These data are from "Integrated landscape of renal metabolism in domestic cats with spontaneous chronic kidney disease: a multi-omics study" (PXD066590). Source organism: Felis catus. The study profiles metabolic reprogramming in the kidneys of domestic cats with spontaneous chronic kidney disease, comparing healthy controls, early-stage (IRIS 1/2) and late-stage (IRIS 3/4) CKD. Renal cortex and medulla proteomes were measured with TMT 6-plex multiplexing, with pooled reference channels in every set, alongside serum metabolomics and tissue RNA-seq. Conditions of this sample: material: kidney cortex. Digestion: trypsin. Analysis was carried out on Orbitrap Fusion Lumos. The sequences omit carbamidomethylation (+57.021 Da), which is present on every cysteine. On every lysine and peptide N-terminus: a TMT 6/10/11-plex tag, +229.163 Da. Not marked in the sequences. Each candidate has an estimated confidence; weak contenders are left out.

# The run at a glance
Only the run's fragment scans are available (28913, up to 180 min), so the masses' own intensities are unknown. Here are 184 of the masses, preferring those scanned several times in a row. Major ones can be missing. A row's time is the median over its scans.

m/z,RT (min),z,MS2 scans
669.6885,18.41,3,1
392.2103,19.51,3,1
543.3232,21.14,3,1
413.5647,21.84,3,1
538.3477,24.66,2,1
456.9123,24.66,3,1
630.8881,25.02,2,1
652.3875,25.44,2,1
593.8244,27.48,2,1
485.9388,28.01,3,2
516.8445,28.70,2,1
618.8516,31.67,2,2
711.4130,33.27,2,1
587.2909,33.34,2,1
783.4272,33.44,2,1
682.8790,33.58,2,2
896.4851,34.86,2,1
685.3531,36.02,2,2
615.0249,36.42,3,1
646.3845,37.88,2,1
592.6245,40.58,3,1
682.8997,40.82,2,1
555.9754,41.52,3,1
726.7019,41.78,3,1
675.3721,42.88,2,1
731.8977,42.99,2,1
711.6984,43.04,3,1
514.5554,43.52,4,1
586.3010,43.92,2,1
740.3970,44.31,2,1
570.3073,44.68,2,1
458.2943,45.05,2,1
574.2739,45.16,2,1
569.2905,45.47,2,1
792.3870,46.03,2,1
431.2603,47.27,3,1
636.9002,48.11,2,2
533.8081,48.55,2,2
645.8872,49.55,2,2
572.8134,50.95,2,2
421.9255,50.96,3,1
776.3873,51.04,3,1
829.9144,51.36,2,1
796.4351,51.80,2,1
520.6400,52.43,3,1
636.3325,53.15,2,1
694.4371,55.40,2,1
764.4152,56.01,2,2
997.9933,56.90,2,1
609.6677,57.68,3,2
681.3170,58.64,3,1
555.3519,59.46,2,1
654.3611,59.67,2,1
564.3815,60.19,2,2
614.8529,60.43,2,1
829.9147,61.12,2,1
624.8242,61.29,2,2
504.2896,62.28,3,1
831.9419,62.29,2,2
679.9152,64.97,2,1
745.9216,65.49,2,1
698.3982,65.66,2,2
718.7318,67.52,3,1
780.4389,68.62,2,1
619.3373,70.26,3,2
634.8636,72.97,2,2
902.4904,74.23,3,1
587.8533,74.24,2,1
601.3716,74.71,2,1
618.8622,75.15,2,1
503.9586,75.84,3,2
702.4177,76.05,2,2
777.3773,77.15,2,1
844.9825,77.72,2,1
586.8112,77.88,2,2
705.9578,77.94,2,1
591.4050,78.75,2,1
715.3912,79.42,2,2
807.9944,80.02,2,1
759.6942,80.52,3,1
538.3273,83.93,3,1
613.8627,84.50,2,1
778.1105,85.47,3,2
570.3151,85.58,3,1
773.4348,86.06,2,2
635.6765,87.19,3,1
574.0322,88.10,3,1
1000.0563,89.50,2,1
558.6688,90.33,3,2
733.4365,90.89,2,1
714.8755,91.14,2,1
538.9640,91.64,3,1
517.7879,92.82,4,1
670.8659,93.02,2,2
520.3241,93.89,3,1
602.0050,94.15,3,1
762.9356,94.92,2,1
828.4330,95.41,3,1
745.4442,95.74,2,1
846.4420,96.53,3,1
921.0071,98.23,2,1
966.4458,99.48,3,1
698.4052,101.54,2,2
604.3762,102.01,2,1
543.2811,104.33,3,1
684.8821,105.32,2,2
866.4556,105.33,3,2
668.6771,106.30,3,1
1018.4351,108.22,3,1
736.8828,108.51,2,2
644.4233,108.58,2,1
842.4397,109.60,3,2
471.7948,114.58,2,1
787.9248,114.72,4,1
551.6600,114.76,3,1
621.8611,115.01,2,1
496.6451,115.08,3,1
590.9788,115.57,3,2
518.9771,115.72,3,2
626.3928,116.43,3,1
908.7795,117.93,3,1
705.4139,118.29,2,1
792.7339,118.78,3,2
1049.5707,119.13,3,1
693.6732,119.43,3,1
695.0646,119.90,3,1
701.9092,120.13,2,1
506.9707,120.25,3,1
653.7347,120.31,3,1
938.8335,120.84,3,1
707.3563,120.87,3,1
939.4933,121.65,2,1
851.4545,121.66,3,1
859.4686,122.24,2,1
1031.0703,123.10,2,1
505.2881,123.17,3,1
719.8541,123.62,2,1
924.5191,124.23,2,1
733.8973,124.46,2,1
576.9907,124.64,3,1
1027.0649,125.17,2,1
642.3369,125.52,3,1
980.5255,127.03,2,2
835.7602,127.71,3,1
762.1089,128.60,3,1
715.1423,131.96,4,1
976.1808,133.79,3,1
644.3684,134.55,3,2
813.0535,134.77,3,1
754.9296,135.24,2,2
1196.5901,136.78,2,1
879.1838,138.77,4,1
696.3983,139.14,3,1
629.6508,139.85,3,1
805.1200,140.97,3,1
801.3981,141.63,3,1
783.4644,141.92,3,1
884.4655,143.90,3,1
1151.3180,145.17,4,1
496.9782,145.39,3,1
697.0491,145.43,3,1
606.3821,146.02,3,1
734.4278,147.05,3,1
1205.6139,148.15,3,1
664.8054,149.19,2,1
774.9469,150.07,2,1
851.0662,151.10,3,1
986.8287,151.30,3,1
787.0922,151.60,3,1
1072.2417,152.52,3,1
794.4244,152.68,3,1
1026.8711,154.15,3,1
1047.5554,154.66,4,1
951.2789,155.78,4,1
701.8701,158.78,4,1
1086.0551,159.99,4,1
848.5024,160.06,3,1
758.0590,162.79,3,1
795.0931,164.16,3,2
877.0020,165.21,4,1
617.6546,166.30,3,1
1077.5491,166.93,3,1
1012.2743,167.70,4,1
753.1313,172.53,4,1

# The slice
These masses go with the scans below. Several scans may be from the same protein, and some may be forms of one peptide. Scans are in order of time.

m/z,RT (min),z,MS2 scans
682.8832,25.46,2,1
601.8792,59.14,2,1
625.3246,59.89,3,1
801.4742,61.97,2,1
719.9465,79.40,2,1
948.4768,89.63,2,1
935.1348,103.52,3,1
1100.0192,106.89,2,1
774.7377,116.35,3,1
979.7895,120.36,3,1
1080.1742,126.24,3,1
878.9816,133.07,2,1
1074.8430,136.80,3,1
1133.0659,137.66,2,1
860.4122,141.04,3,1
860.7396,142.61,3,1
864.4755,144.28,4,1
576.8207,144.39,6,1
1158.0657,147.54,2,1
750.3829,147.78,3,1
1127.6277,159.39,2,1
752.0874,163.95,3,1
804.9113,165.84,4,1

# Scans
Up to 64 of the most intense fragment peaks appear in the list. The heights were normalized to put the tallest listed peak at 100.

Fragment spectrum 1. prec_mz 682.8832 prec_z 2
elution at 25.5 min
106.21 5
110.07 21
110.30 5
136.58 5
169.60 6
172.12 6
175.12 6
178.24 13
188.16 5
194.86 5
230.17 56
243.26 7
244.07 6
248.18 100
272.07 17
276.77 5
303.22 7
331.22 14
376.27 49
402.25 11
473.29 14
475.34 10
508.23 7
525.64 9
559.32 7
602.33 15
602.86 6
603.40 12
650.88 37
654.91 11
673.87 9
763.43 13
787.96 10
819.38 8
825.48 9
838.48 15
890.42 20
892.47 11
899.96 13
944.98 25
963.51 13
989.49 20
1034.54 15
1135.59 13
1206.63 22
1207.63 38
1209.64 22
Peptide call: TAAECGAVK (near certain, 99%)
Protein: Prosaposin (PSAP, A0ABI7YHN0)
Peaks accounted for: 376.27 y1 +K; 475.34 y2 +V; 603.40 y4 +GA; 763.43 y5 +C; 892.47 y6 +E; 963.51 y7 +A; 1034.54 y8 +A; 331.22 b1 +T; 402.25 b2 +A; 473.29 b3 +A; 602.33 b4 +E; 819.38 b6 +CG; 890.42 b7 +A; 989.49 b8 +V; 303.22 a1; 673.87 p-H2O^2; 230.17 cleaved tag

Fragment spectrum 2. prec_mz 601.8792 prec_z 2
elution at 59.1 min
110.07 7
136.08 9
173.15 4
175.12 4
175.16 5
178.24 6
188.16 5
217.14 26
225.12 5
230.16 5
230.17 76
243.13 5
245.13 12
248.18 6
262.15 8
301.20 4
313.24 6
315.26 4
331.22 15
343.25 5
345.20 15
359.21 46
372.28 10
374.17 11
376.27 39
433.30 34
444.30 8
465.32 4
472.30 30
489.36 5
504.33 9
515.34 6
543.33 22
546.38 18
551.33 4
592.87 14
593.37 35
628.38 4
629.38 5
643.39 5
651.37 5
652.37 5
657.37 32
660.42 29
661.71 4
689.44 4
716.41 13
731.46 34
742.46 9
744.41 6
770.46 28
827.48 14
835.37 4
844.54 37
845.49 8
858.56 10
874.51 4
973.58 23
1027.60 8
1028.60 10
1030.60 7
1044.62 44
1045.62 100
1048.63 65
Peptide call: ELANLGK (near certain, 99%)
Protein: Vitamin D-binding protein (GC, A0ABI7XRM3)
Peaks accounted for: 376.27 y1 +K; 433.30 y2 +G; 546.38 y3 +L; 660.42 y4 +N; 731.46 y5 +A; 844.54 y6 +L; 359.21 b1 +E; 472.30 b2 +L; 543.33 b3 +A; 657.37 b4 +N; 770.46 b5 +L; 827.48 b6 +G; 643.39 y4-NH3; 331.22 a1; 444.30 a2; 515.34 a3; 629.38 a4; 742.46 a5; 592.87 p-H2O^2; 593.37 p-NH3^2; 230.17 cleaved tag

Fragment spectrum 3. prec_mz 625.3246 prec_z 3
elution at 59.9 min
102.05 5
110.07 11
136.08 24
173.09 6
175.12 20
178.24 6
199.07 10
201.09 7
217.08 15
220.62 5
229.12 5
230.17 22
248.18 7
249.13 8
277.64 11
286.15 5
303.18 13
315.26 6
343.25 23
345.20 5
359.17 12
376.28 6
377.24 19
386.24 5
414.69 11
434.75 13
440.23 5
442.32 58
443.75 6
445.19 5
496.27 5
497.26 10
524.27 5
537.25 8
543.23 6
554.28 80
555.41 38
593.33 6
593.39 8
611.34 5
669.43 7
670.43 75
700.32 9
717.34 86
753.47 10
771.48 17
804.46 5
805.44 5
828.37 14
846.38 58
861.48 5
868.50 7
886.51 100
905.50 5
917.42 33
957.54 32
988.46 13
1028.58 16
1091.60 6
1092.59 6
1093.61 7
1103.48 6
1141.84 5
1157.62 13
Peptide call: IVLDTDAAEYGGHQR (near certain, 99%)
Protein: 1,4-alpha-glucan-branching enzyme (GBE1, Q6T308)
Peaks accounted for: 175.12 y1 +R; 303.18 y2 +Q; 440.23 y3 +H; 220.62 y3^2; 497.26 y4 +G; 249.13 y4^2; 554.28 y5 +G; 277.64 y5^2; 717.34 y6 +Y; 359.17 y6^2; 846.38 y7 +E; 917.42 y8 +A; 988.46 y9 +A; 1103.48 y10 +D; 343.25 b1 +I; 442.32 b2 +V; 555.41 b3 +L; 670.43 b4 +D; 771.48 b5 +T; 886.51 b6 +D; 957.54 b7 +A; 1028.58 b8 +A; 1157.62 b9 +E; 286.15 y2-NH3; 537.25 y5-NH3; 700.32 y6-NH3; 828.37 y7-H2O; 414.69 y7-H2O^2; 753.47 b5-H2O; 868.50 b6-H2O; 315.26 a1; 173.09 internal-AE-CO; 199.07 internal-DT-H2O; 201.09 internal-AE; 217.08 internal-DT; 229.12 internal-LD; 445.19 internal-LDTD; 102.05 imm E; 110.07 imm H; 136.08 imm Y; 230.17 cleaved tag

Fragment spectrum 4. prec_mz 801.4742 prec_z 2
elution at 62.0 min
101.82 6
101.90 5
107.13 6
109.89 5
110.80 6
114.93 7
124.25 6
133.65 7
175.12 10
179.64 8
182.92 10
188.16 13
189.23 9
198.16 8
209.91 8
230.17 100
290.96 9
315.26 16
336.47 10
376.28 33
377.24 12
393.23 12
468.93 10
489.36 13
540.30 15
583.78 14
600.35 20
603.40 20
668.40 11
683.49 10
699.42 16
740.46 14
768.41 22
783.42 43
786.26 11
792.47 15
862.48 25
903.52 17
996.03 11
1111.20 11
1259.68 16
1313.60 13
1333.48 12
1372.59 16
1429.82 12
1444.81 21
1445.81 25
Peptide call: IGAEVYHNLK (near certain, 99%)
Protein: phosphopyruvate hydratase (ENO1, A0ABI8AHC4)
Peaks accounted for: 376.28 y1 +K; 489.36 y2 +L; 603.40 y3 +N; 740.46 y4 +H; 903.52 y5 +Y; 1259.68 y9; 600.35 b4; 699.42 b5 +V; 862.48 b6 +Y; 315.26 a1; 792.47 p-H2O^2; 230.17 cleaved tag

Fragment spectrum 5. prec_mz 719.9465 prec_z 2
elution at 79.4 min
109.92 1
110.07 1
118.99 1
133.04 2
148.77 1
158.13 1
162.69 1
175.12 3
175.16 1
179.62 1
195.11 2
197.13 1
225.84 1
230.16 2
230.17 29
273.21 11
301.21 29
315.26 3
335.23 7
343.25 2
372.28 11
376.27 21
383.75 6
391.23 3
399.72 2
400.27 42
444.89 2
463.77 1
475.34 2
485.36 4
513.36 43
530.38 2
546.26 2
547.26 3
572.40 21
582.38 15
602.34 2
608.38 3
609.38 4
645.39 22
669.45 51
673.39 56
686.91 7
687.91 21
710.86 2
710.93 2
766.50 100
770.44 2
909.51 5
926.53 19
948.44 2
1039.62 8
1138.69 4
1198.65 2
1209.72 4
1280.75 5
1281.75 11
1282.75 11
Peptide call: AVLCPPPVK (near certain, 99%)
Protein: Rac family small GTPase 1 (RAC1, A0ABI7WK52)
Peaks accounted for: 376.27 y1 +K; 475.34 y2 +V; 572.40 y3 +P; 669.45 y4 +P; 335.23 y4^2; 766.50 y5 +P; 383.75 y5^2; 926.53 y6 +C; 463.77 y6^2; 1039.62 y7 +L; 1138.69 y8 +V; 301.21 b1 +A; 400.27 b2 +V; 513.36 b3 +L; 673.39 b4 +C; 770.44 b5 +P; 909.51 y6-NH3; 273.21 a1; 372.28 a2; 485.36 a3; 645.39 a4; 195.11 internal-PP; 197.13 internal-PV; 391.23 internal-PPPV; 133.04 imm C(cam); 230.17 cleaved tag

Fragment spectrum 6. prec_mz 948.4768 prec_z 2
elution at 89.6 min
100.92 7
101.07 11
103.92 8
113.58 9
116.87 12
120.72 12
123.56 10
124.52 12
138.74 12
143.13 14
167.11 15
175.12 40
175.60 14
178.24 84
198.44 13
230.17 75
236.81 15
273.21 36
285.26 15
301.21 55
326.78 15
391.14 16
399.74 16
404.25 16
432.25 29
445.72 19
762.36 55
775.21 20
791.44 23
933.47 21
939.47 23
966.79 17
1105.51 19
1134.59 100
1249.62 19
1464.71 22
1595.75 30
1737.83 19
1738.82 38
Peptide call: AMSQDGASQFQEVIR (very likely, 90%)
Protein: UTP--glucose-1-phosphate uridylyltransferase (UGP2, A0ABI7VS35)
Peaks accounted for: 175.12 y1 +R; 791.44 y6; 1134.59 y10; 1249.62 y11 +D; 1464.71 y13 +SQ; 1595.75 y14 +M; 301.21 b1 +A; 432.25 b2 +M; 762.36 b5 +SQD; 1105.51 b9; 273.21 a1; 404.25 a2; 939.47 p-H2O^2; 101.07 imm Q; 230.17 cleaved tag

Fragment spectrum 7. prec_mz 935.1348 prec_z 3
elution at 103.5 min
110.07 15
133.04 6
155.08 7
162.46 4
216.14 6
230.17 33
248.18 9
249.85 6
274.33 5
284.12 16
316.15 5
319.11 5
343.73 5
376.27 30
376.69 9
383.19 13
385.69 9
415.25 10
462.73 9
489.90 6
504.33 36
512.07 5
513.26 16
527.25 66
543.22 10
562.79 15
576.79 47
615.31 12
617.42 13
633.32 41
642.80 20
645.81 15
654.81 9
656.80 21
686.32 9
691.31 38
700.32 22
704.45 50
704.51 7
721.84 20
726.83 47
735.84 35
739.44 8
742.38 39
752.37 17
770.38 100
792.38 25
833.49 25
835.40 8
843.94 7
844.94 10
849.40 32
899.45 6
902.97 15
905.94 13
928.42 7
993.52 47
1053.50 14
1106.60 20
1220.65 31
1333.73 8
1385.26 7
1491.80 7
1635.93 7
Peptide call: GQMSHPGEVCSALNLCESLQK (near certain, 99%)
Protein: Prosaposin (PSAP, A0ABI7YHN0)
Peaks accounted for: 376.27 y1 +K; 504.33 y2 +Q; 617.42 y3 +L; 704.45 y4 +S; 833.49 y5 +E; 993.52 y6 +C; 1106.60 y7 +L; 1220.65 y8 +N; 1333.73 y9 +L; 1491.80 y11 +SA; 415.25 b2 +GQ; 633.32 b4 +MS; 770.38 b5 +H; 385.69 b5^2; 462.73 b7^2 +PG; 1053.50 b8 +E; 527.25 b8^2; 576.79 b9^2 +V; 656.80 b10^2 +C; 700.32 b11^2 +S; 735.84 b12^2 +A; 792.38 b13^2 +L; 849.40 b14^2 +N; 905.94 b15^2 +L; 615.31 b4-H2O; 752.37 b5-H2O; 376.69 b5-H2O^2; 691.31 b11-H2O^2; 726.83 b12-H2O^2; 742.38 a5; 155.08 internal-PG; 284.12 internal-PGE; 319.11 internal-CSA; 383.19 internal-PGEV; 543.22 internal-PGEVC; 110.07 imm H; 133.04 imm C(cam); 230.17 cleaved tag

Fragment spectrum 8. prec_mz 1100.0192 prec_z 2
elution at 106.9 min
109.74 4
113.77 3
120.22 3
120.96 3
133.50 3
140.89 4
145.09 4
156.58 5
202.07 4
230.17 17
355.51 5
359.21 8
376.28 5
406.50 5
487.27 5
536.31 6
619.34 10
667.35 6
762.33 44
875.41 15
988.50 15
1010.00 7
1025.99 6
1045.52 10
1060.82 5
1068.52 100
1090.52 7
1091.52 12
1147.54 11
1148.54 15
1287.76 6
Peptide call: EQCDLLGPGM(ox)ADMCK (very likely, 95%)
Protein: Prosaposin (PSAP, A0ABI7YHN0)
Peaks accounted for: 376.28 y1 +K; 536.31 y2 +C; 667.35 y3 +M; 359.21 b1 +E; 487.27 b2 +Q; 762.33 b4 +CD; 875.41 b5 +L; 988.50 b6 +L; 1045.52 b7 +G; 1090.52 y8-CH4SO; 1147.54 y9-CH4SO; 230.17 cleaved tag; 1148.54 y9-CH4SO+i

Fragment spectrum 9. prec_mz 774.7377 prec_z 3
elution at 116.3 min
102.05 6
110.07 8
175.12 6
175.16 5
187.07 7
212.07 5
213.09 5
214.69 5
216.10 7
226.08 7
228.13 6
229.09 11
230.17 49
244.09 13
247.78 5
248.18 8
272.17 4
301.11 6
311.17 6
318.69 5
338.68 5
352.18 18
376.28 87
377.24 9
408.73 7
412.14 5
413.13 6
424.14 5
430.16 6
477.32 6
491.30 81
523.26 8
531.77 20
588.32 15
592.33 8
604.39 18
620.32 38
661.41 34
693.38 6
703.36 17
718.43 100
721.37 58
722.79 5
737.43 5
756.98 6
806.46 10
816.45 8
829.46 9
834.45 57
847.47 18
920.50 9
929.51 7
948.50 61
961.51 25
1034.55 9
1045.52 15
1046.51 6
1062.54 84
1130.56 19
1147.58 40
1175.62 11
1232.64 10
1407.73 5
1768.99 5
Peptide call: FNETLNNIGENEGGIDK (near certain, 99%)
Protein: 1,4-alpha-glucan-branching enzyme (GBE1, Q6T308)
Peaks accounted for: 376.28 y1 +K; 491.30 y2 +D; 604.39 y3 +I; 661.41 y4 +G; 718.43 y5 +G; 847.47 y6 +E; 961.51 y7 +N; 1147.58 y9 +GE; 377.24 b1 +F; 620.32 b3 +NE; 721.37 b4 +T; 834.45 b5 +L; 948.50 b6 +N; 1062.54 b7 +N; 1175.62 b8 +I; 1232.64 b9 +G; 829.46 y6-H2O; 1130.56 y9-NH3; 703.36 b4-H2O; 816.45 b5-H2O; 1045.52 b7-NH3; 592.33 a3; 806.46 a5; 920.50 a6; 1034.55 a7; 187.07 internal-GE; 216.10 internal-NE-CO; 226.08 internal-NE-H2O; 228.13 internal-LN; 229.09 internal-NN; 244.09 internal-NE; 301.11 internal-GEN; 430.16 internal-GENE; 102.05 imm E; 230.17 cleaved tag

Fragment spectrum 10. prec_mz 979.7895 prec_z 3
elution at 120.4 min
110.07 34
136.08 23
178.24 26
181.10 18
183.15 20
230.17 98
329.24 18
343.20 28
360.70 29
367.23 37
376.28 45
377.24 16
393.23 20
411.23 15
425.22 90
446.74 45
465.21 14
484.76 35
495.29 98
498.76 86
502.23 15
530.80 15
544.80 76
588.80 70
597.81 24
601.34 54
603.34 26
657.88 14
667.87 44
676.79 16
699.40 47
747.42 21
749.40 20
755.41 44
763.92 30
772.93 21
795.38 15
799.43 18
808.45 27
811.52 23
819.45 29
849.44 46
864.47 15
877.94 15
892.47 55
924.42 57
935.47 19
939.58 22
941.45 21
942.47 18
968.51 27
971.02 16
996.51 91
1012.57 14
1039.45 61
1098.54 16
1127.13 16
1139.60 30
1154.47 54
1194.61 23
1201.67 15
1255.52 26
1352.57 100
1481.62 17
Peptide call: HQPQEFPTYVEPTN(deam)DEICEAFR (near certain, 99%)
Protein: Vitamin D-binding protein (GC, A0ABI7XRM3)
Peaks accounted for: 393.23 y3 +AFR; 795.38 y6 +ICE; 924.42 y7 +E; 1039.45 y8 +D; 1154.47 y9 +N(deam); 1255.52 y10 +T; 1352.57 y11 +P; 676.79 y11^2; 1481.62 y12 +E; 367.23 b1 +H; 495.29 b2 +Q; 360.70 b4^2 +PQ; 849.44 b5 +E; 425.22 b5^2; 996.51 b6 +F; 498.76 b6^2; 1194.61 b8 +PT; 597.81 b8^2; 588.80 b8-H2O^2; 941.45 b14-NH3^2; 968.51 a6; 502.23 internal-PQEF; 110.07 imm H; 136.08 imm Y; 230.17 cleaved tag

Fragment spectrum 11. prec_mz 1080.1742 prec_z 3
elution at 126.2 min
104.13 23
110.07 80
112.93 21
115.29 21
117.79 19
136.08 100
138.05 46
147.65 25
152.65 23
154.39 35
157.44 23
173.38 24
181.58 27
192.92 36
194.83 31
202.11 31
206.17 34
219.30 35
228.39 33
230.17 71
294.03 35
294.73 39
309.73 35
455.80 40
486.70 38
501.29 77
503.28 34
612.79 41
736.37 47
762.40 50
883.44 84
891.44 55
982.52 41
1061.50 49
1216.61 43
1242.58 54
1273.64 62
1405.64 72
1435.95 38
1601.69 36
Peptide call: VGDFNESTYYM(ox)EGNLGHPVFQTQFGR (very likely, 90%)
Protein: CN hydrolase domain-containing protein (UPB1, A0ABI8A9B9)
Peaks accounted for: 736.37 y6; 883.44 y7 +F; 982.52 y8 +V; 1216.61 y10 +HP; 1273.64 y11 +G; 501.29 b3 +VGD; 762.40 b5 +FN; 891.44 b6 +E; 1242.58 b9 +STY; 1405.64 b10 +Y; 1061.50 b8-H2O; 110.07 imm H; 136.08 imm Y; 230.17 cleaved tag

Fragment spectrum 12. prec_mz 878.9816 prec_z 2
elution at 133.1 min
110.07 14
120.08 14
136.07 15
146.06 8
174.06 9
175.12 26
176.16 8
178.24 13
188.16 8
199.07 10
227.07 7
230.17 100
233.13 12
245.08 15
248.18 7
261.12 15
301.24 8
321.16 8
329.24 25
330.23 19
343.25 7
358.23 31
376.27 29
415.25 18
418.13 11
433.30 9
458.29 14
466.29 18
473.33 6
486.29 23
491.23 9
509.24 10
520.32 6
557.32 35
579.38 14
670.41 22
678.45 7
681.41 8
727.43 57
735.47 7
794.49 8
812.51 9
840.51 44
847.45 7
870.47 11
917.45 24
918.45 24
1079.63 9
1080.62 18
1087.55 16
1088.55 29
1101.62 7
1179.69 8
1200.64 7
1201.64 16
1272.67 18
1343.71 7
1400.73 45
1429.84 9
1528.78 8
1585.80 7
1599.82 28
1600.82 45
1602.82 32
Peptide call: QGAAIGIPYFTAYR (near certain, 99%)
Protein: Enoyl reductase (ER) domain-containing protein (CRYZ, A0ABI7XTE9)
Peaks accounted for: 175.12 y1 +R; 917.45 y7; 1087.55 y9 +GI; 1200.64 y10 +I; 358.23 b1 +Q; 415.25 b2 +G; 486.29 b3 +A; 557.32 b4 +A; 670.41 b5 +I; 727.43 b6 +G; 840.51 b7 +I; 321.16 y2-NH3; 330.23 a1; 458.29 a3; 812.51 a7; 870.47 p-NH3^2; 509.24 internal-PYFT; 120.08 imm F; 136.07 imm Y; 230.17 cleaved tag; 918.45 y7+i

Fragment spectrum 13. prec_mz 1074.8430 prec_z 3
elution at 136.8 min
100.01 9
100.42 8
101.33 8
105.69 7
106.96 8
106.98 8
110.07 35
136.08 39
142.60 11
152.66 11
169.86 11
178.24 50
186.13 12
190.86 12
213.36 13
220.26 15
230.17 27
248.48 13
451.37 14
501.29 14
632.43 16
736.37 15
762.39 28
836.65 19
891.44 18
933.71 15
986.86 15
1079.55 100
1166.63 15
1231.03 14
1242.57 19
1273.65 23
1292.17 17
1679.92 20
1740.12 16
Compared with scan 11, the neutral mass is about 15.99 Da lighter. Recurring here: scan 11's b3, b5, b6, b9, y6 and y11.
Peptide call: VGDFNESTYYMEGNLGHPVFQTQFGR (very likely, 90%)
Protein: CN hydrolase domain-containing protein (UPB1, A0ABI8A9B9)
Peaks accounted for: 736.37 y6; 1079.55 y9 +PVF; 1273.65 y11 +GH; 501.29 b3 +VGD; 762.39 b5 +FN; 891.44 b6 +E; 1242.57 b9 +STY; 110.07 imm H; 136.08 imm Y; 230.17 cleaved tag

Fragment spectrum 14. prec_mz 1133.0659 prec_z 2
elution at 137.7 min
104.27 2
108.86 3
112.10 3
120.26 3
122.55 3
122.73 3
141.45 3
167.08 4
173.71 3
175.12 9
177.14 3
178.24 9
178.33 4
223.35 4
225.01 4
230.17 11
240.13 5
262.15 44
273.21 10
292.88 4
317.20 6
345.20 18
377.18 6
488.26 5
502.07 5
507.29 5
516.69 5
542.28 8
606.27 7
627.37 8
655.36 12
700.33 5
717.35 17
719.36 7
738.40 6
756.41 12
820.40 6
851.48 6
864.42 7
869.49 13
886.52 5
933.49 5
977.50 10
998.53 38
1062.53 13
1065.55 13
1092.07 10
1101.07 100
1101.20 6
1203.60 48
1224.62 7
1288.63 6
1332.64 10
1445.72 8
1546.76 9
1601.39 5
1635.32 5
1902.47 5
Peptide call: DM(ox)NLTLEPEIFPAATDSR (near certain, 99%)
Protein: N-acyl-aliphatic-L-amino acid amidohydrolase (GFUS, A0ABI8A0W7)
Peaks accounted for: 175.12 y1 +R; 262.15 y2 +S; 377.18 y3 +D; 717.35 y7; 864.42 y8 +F; 977.50 y9 +I; 1203.60 y11 +PE; 1332.64 y12 +E; 1445.72 y13 +L; 1546.76 y14 +T; 345.20 b1 +D; 606.27 b3 +M(ox)N; 719.36 b4 +L; 820.40 b5 +T; 933.49 b6 +L; 1062.53 b7 +E; 1288.63 b9 +PE; 700.33 y7-NH3; 542.28 b3-CH4SO; 655.36 b4-CH4SO; 756.41 b5-CH4SO; 869.49 b6-CH4SO; 998.53 b7-CH4SO; 1224.62 b9-CH4SO; 317.20 a1; 1101.07 p-CH4SO^2; 240.13 internal-PAA; 230.17 cleaved tag

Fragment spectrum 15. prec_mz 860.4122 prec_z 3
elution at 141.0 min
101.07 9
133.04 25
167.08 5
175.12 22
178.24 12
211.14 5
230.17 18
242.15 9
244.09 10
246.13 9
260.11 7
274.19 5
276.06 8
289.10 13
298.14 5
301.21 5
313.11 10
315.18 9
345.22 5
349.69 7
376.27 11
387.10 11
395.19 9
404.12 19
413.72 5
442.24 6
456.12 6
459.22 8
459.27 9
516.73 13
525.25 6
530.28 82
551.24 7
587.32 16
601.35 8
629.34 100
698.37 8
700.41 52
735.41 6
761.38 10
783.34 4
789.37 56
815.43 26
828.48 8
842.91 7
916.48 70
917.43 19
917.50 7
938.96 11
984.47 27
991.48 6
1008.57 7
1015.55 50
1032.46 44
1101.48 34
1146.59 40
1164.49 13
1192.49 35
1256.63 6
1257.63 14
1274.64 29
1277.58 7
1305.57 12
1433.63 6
Peptide call: AGGDVCQDCIQMVTDIQNAVR (near certain, 99%)
Protein: Prosaposin (PSAP, A0ABI7YHN0)
Peaks accounted for: 175.12 y1 +R; 274.19 y2 +V; 345.22 y3 +A; 459.27 y4 +N; 587.32 y5 +Q; 700.41 y6 +I; 815.43 y7 +D; 916.48 y8 +T; 1015.55 y9 +V; 1146.59 y10 +M; 1274.64 y11 +Q; 301.21 b1 +A; 530.28 b4 +GGD; 629.34 b5 +V; 789.37 b6 +C; 917.43 b7 +Q; 1032.46 b8 +D; 1192.49 b9 +C; 1305.57 b10 +I; 1433.63 b11 +Q; 442.24 y4-NH3; 1256.63 y11-H2O; 1257.63 y11-NH3; 601.35 a5; 761.38 a6; 1164.49 a9; 1277.58 a10; 242.15 internal-IQ; 244.09 internal-QD; 260.11 internal-VC; 276.06 internal-DC; 289.10 internal-CQ; 404.12 internal-CQD; 101.07 imm Q; 133.04 imm C(cam); 230.17 cleaved tag

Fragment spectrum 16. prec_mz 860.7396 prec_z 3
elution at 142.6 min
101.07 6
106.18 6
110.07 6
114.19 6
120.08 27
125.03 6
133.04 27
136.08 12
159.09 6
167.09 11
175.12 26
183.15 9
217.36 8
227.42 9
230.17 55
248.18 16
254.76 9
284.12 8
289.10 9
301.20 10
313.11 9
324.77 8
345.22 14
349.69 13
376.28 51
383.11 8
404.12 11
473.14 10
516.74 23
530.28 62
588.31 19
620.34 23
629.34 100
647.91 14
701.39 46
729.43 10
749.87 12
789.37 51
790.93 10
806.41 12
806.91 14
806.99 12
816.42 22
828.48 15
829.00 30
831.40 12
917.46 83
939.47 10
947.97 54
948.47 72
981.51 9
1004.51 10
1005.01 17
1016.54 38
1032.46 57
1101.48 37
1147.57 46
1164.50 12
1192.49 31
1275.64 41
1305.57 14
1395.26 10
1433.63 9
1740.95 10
Against scan 15, the neutral mass is about 0.98 Da heavier. Shared peaks include that scan's b5, b6, b8, b9, b10, b11, y1 and y3. Moved by the same mass: that scan's y5 to 588.31, y6 to 701.39, y7 to 816.42, y8 to 917.46, y9 to 1016.54.
Peptide call: AGGDVCQDCIQMVTDIQN(deam)AVR (very likely, 90%) or AGGDVCQDCIQMVTDIQ(deam)NAVR (long shot, 5%)
The peaks do not settle the modification site.
Protein: Prosaposin (PSAP, A0ABI7YHN0)
Fragments explained for the leading candidate: 175.12 y1 +R; 345.22 y3 +AV; 588.31 y5 +QN(deam); 701.39 y6 +I; 816.42 y7 +D; 917.46 y8 +T; 1016.54 y9 +V; 1147.57 y10 +M; 1275.64 y11 +Q; 301.20 b1 +A; 530.28 b4 +GGD; 629.34 b5 +V; 789.37 b6 +C; 1032.46 b8 +QD; 1192.49 b9 +C; 1305.57 b10 +I; 1433.63 b11 +Q; 289.10 internal-CQ; 404.12 internal-CQD; 101.07 imm Q; 133.04 imm C(cam); 230.17 cleaved tag

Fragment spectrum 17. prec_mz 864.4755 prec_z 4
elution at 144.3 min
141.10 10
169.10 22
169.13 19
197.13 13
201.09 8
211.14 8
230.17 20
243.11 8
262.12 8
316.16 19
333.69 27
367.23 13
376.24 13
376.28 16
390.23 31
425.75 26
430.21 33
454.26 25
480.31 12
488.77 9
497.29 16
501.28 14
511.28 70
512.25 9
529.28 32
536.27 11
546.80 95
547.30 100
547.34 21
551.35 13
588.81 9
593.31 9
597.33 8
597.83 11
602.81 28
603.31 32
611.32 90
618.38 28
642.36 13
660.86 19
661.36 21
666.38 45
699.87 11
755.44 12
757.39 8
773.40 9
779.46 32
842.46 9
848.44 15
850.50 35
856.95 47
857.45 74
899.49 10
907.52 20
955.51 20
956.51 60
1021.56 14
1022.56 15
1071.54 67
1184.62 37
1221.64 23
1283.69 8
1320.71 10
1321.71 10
Peptide call: HIADLAGNAEVILPVPAFNVIN(deam)GGSHAGNK (near certain, 99%)
Protein: phosphopyruvate hydratase (ENO1, A0ABI8AHC4)
Peaks accounted for: 376.28 y1 +K; 547.34 y3 +GN; 618.38 y4 +A; 755.44 y5 +H; 842.46 y6 +S; 899.49 y7 +G; 956.51 y8 +G; 1071.54 y9 +N(deam); 536.27 y9^2; 1184.62 y10 +I; 1283.69 y11 +V; 856.95 y15^2; 367.23 b1 +H; 480.31 b2 +I; 551.35 b3 +A; 666.38 b4 +D; 333.69 b4^2; 779.46 b5 +L; 390.23 b5^2; 850.50 b6 +A; 425.75 b6^2; 907.52 b7 +G; 454.26 b7^2; 1021.56 b8 +N; 511.28 b8^2; 546.80 b9^2 +A; 1221.64 b10 +E; 611.32 b10^2; 1320.71 b11 +V; 660.86 b11^2; 602.81 b10-NH3^2; 141.10 internal-PA-CO; 169.10 internal-PA; 169.13 internal-PV-CO; 197.13 internal-PV; 201.09 internal-AE; 211.14 internal-LP; 243.11 internal-AGN; 262.12 internal-FN; 316.16 internal-PAF; 430.21 internal-PAFN; 529.28 internal-PAFNV; 642.36 internal-PAFNVI; 230.17 cleaved tag; 547.30 b9^2+i; 603.31 b10-NH3^2+i; 661.36 b11^2+i; 857.45 y15^2+i; 1022.56 b8+i; 1321.71 b11+i

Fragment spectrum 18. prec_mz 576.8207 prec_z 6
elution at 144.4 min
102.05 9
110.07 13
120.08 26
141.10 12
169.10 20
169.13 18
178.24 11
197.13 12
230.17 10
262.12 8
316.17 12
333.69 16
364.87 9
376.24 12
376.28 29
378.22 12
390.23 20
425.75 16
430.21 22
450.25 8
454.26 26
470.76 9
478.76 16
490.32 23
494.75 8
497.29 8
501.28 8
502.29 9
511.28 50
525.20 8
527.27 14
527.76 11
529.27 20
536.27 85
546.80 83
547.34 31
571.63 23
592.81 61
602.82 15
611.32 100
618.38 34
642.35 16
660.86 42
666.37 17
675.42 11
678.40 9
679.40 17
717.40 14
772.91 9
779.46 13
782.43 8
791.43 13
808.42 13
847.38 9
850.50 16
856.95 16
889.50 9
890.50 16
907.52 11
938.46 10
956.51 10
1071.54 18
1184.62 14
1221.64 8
Peptide call: HIADLAGNAEVILPVPAFNVIN(deam)GGSHAGNK picked at isotope +1 (very likely, 90%)
Protein: phosphopyruvate hydratase (ENO1, A0ABI8AHC4)
Peaks accounted for: 376.28 y1 +K; 490.32 y2 +N; 547.34 y3 +G; 618.38 y4 +A; 378.22 y5^2 +H; 450.25 y7^2 +GS; 956.51 y8 +G; 478.76 y8^2; 1071.54 y9 +N(deam); 536.27 y9^2; 1184.62 y10 +I; 592.81 y10^2; 642.35 y11^2 +V; 772.91 y13^2 +FN; 808.42 y14^2 +A; 856.95 y15^2 +P; 571.63 y15^3; 666.37 b4; 333.69 b4^2; 779.46 b5 +L; 390.23 b5^2; 850.50 b6 +A; 425.75 b6^2; 907.52 b7 +G; 454.26 b7^2; 511.28 b8^2 +N; 546.80 b9^2 +A; 1221.64 b10 +E; 611.32 b10^2; 660.86 b11^2 +V; 717.40 b12^2 +I; 527.27 y9-H2O^2; 527.76 y9-NH3^2; 889.50 b7-H2O; 602.82 b10-NH3^2; 141.10 internal-PA-CO; 169.10 internal-PA; 169.13 internal-PV-CO; 197.13 internal-PV; 262.12 internal-FN; 316.17 internal-PAF; 430.21 internal-PAFN; 529.27 internal-PAFNV; 102.05 imm E; 110.07 imm H; 120.08 imm F; 230.17 cleaved tag; 890.50 b7-H2O+i

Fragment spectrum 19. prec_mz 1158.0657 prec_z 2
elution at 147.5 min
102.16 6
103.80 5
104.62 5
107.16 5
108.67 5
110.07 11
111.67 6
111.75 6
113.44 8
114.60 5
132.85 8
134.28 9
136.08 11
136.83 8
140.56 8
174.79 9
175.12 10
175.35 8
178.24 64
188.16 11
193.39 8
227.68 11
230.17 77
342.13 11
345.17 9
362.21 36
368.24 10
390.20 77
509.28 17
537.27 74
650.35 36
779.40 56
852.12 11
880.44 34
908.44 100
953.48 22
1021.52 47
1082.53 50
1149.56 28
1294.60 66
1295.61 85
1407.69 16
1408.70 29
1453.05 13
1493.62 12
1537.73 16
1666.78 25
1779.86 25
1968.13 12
Peptide call: CFIEEIPDETMVIGNYR (near certain, 99%)
Protein: GOLD domain-containing protein (TMED9, A0ABI7ZJ29)
Peaks accounted for: 175.12 y1 +R; 953.48 y8; 1082.53 y9 +E; 1294.60 y11 +PD; 1407.69 y12 +I; 390.20 b1 +C; 537.27 b2 +F; 650.35 b3 +I; 779.40 b4 +E; 908.44 b5 +E; 1021.52 b6 +I; 362.21 a1; 509.28 a2; 880.44 a5; 1149.56 p-NH3^2; 342.13 internal-PDE; 136.08 imm Y; 230.17 cleaved tag; 1295.61 y11+i

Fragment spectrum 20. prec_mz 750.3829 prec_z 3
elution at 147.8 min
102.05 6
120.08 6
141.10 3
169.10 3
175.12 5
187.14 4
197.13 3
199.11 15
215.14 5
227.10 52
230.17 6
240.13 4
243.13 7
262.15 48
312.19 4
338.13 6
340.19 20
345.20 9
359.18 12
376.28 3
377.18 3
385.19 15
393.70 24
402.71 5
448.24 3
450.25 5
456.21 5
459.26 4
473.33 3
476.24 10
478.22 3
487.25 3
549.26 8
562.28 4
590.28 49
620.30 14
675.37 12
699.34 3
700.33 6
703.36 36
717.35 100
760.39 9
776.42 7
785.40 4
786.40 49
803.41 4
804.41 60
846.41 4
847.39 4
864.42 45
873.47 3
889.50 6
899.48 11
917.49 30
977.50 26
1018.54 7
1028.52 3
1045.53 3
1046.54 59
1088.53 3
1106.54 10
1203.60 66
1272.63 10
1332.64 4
Against scan 14, this peptide measures about 15.99 Da lighter. The peaks in common include scan 14's y1, y2, y3, y7, y8, y9, y11 and y12. Shifted by that mass: that scan's b3 to 590.28, b4 to 703.36, b5 to 804.41, b6 to 917.49, b7 to 1046.54.
Peptide call: DMNLTLEPEIFPAATDSR (near certain, 99%)
Protein: N-acyl-aliphatic-L-amino acid amidohydrolase (GFUS, A0ABI8A0W7)
Peaks accounted for: 175.12 y1 +R; 262.15 y2 +S; 377.18 y3 +D; 478.22 y4 +T; 549.26 y5 +A; 620.30 y6 +A; 717.35 y7 +P; 359.18 y7^2; 864.42 y8 +F; 977.50 y9 +I; 1106.54 y10 +E; 1203.60 y11 +P; 1332.64 y12 +E; 345.20 b1 +D; 476.24 b2 +M; 590.28 b3 +N; 703.36 b4 +L; 804.41 b5 +T; 917.49 b6 +L; 1046.54 b7 +E; 1272.63 b9 +PE; 699.34 y7-H2O; 700.33 y7-NH3; 846.41 y8-H2O; 847.39 y8-NH3; 1088.53 y10-H2O; 786.40 b5-H2O; 899.48 b6-H2O; 1028.52 b7-H2O; 448.24 a2; 562.28 a3; 675.37 a4; 776.42 a5; 889.50 a6; 1018.54 a7; 141.10 internal-PA-CO; 169.10 internal-PA; 187.14 internal-LT-CO; 197.13 internal-LT-H2O; 199.11 internal-EP-CO; 215.14 internal-LT; 227.10 internal-EP; 240.13 internal-PAA; 243.13 internal-LE; 340.19 internal-LEP; 456.21 internal-PAATD; 487.25 internal-PEIF; 102.05 imm E; 120.08 imm F; 230.17 cleaved tag

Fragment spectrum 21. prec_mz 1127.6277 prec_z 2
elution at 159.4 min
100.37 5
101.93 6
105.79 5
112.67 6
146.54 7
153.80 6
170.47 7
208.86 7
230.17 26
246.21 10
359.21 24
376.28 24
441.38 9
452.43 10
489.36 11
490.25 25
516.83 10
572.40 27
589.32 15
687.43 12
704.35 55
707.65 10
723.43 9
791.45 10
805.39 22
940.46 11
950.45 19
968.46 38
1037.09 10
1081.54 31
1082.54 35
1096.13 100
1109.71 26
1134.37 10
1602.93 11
Peptide call: EMVDTYLPVILDM(ox)IK (near certain, 99%)
Protein: Prosaposin (PSAP, A0ABI7YHN0)
Peaks accounted for: 376.28 y1 +K; 489.36 y2 +I; 359.21 b1 +E; 490.25 b2 +M; 589.32 b3 +V; 704.35 b4 +D; 805.39 b5 +T; 968.46 b6 +Y; 1081.54 b7 +L; 572.40 y3-CH4SO; 687.43 y4-CH4SO; 1109.71 y8-CH4SO; 950.45 b6-H2O; 940.46 a6; 230.17 cleaved tag; 1082.54 b7+i

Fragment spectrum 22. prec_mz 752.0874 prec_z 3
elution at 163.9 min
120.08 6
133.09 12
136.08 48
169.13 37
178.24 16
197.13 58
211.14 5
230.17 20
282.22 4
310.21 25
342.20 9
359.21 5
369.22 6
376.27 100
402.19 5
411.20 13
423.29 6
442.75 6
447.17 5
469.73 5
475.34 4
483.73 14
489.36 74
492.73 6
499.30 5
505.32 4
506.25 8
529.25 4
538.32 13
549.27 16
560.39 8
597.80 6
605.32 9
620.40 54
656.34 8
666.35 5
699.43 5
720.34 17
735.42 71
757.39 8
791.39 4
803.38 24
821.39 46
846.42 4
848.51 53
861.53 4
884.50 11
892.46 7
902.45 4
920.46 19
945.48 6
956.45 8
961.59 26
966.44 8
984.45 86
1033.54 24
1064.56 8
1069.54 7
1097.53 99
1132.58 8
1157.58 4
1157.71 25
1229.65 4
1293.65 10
The same neutral mass as scan 21, at another charge, but 5 min later. A modification may sit on another residue here, which would move the fragments between the two sites. The peaks in common include that scan's b1, y1 and y2.
Peptide call: EM(ox)VDTYLPVILDMIK (near certain, 99%)
Protein: Prosaposin (PSAP, A0ABI7YHN0)
Peaks accounted for: 376.27 y1 +K; 489.36 y2 +I; 620.40 y3 +M; 735.42 y4 +D; 848.51 y5 +L; 961.59 y6 +I; 1157.71 y8 +PV; 359.21 b1 +E; 506.25 b2 +M(ox); 605.32 b3 +V; 720.34 b4 +D; 821.39 b5 +T; 984.45 b6 +Y; 1097.53 b7 +L; 1293.65 b9 +PV; 656.34 b4-CH4SO; 757.39 b5-CH4SO; 803.38 b5-H2O; 920.46 b6-CH4SO; 966.44 b6-H2O; 1033.54 b7-CH4SO; 1229.65 b9-CH4SO; 956.45 a6; 1069.54 a7; 169.13 internal-PV-CO; 197.13 internal-PV; 211.14 internal-LP; 310.21 internal-LPV; 342.20 internal-ILD; 423.29 internal-LPVI; 538.32 internal-PVILD; 136.08 imm Y; 230.17 cleaved tag

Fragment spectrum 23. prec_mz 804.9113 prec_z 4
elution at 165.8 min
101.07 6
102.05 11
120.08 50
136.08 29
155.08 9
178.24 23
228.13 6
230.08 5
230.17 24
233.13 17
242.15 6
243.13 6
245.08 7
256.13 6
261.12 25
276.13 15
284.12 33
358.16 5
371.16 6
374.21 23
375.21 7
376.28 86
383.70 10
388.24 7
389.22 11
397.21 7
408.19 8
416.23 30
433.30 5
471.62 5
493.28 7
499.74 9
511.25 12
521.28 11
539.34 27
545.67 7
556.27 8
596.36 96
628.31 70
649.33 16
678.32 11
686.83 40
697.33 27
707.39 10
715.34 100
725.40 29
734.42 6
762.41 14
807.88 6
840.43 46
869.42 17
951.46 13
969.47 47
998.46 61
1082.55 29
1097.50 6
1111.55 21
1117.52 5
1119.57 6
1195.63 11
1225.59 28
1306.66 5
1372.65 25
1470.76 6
Peptide call: unidentified
Some peaks fit a peptide that may have been co-isolated: GEPDSPGELNFPYLFQLLEDEGYK (4+), giving 376.28 y1; 416.23 b2; 539.34 y2; 596.36 y3; 628.31 b4; 715.34 b5; 725.40 y4; 840.43 y5; 869.42 b7; 969.47 y6; 998.46 b8; 1082.55 y7; 1111.55 b9; 1195.63 y8; 1225.59 b10; 1372.65 b11; 1470.76 y10

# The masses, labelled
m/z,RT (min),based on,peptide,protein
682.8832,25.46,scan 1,TAAECGAVK,PSAP
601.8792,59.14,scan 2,ELANLGK,Vitamin D-binding protein (A0ABI7XRM3)
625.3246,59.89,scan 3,IVLDTDAAEYGGHQR,GBE1
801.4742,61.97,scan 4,IGAEVYHNLK,ENO1
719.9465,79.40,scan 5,AVLCPPPVK,RAC1
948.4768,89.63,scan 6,AMSQDGASQFQEVIR,UGP2
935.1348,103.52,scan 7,GQMSHPGEVCSALNLCESLQK,PSAP
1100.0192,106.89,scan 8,EQCDLLGPGM(ox)ADMCK,PSAP
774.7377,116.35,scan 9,FNETLNNIGENEGGIDK,GBE1
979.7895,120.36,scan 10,HQPQEFPTYVEPTN(deam)DEICEAFR,Vitamin D-binding protein (A0ABI7XRM3)
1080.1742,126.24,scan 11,VGDFNESTYYM(ox)EGNLGHPVFQTQFGR,UPB1
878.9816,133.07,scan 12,QGAAIGIPYFTAYR,CRYZ
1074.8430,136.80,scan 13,VGDFNESTYYMEGNLGHPVFQTQFGR,UPB1
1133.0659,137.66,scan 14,DM(ox)NLTLEPEIFPAATDSR,GFUS
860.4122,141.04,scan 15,AGGDVCQDCIQMVTDIQNAVR,PSAP
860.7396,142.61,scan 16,AGGDVCQDCIQMVTDIQN(deam)AVR (site uncertain),PSAP
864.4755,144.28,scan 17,HIADLAGNAEVILPVPAFNVIN(deam)GGSHAGNK,ENO1
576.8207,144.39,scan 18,HIADLAGNAEVILPVPAFNVIN(deam)GGSHAGNK picked at isotope +1,ENO1
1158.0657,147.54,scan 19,CFIEEIPDETMVIGNYR,TMED9
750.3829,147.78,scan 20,DMNLTLEPEIFPAATDSR,GFUS
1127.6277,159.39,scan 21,EMVDTYLPVILDM(ox)IK,PSAP
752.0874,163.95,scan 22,EM(ox)VDTYLPVILDMIK,PSAP
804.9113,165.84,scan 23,unlabelled,-

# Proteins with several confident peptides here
- Scans 1, 7, 8, 15, 16, 21 and 22: 5 peptides of Prosaposin (PSAP, A0ABI7YHN0). These scans cover residues 85-93, 155-190, 240-260 and 275-289 of its 571 residues.
- Scans 2 and 10: 2 peptides of Vitamin D-binding protein (GC, A0ABI7XRM3). These scans cover residues 31-37 and 128-149 of its 474 residues.
- Scans 3 and 9: 2 peptides of 1,4-alpha-glucan-branching enzyme (GBE1, Q6T308). These scans cover residues 49-65 and 645-659 of its 699 residues.
- Scans 4, 17 and 18: 2 peptides of phosphopyruvate hydratase (ENO1, A0ABI8AHC4). These scans cover residues 133-162 and 184-193 of its 438 residues.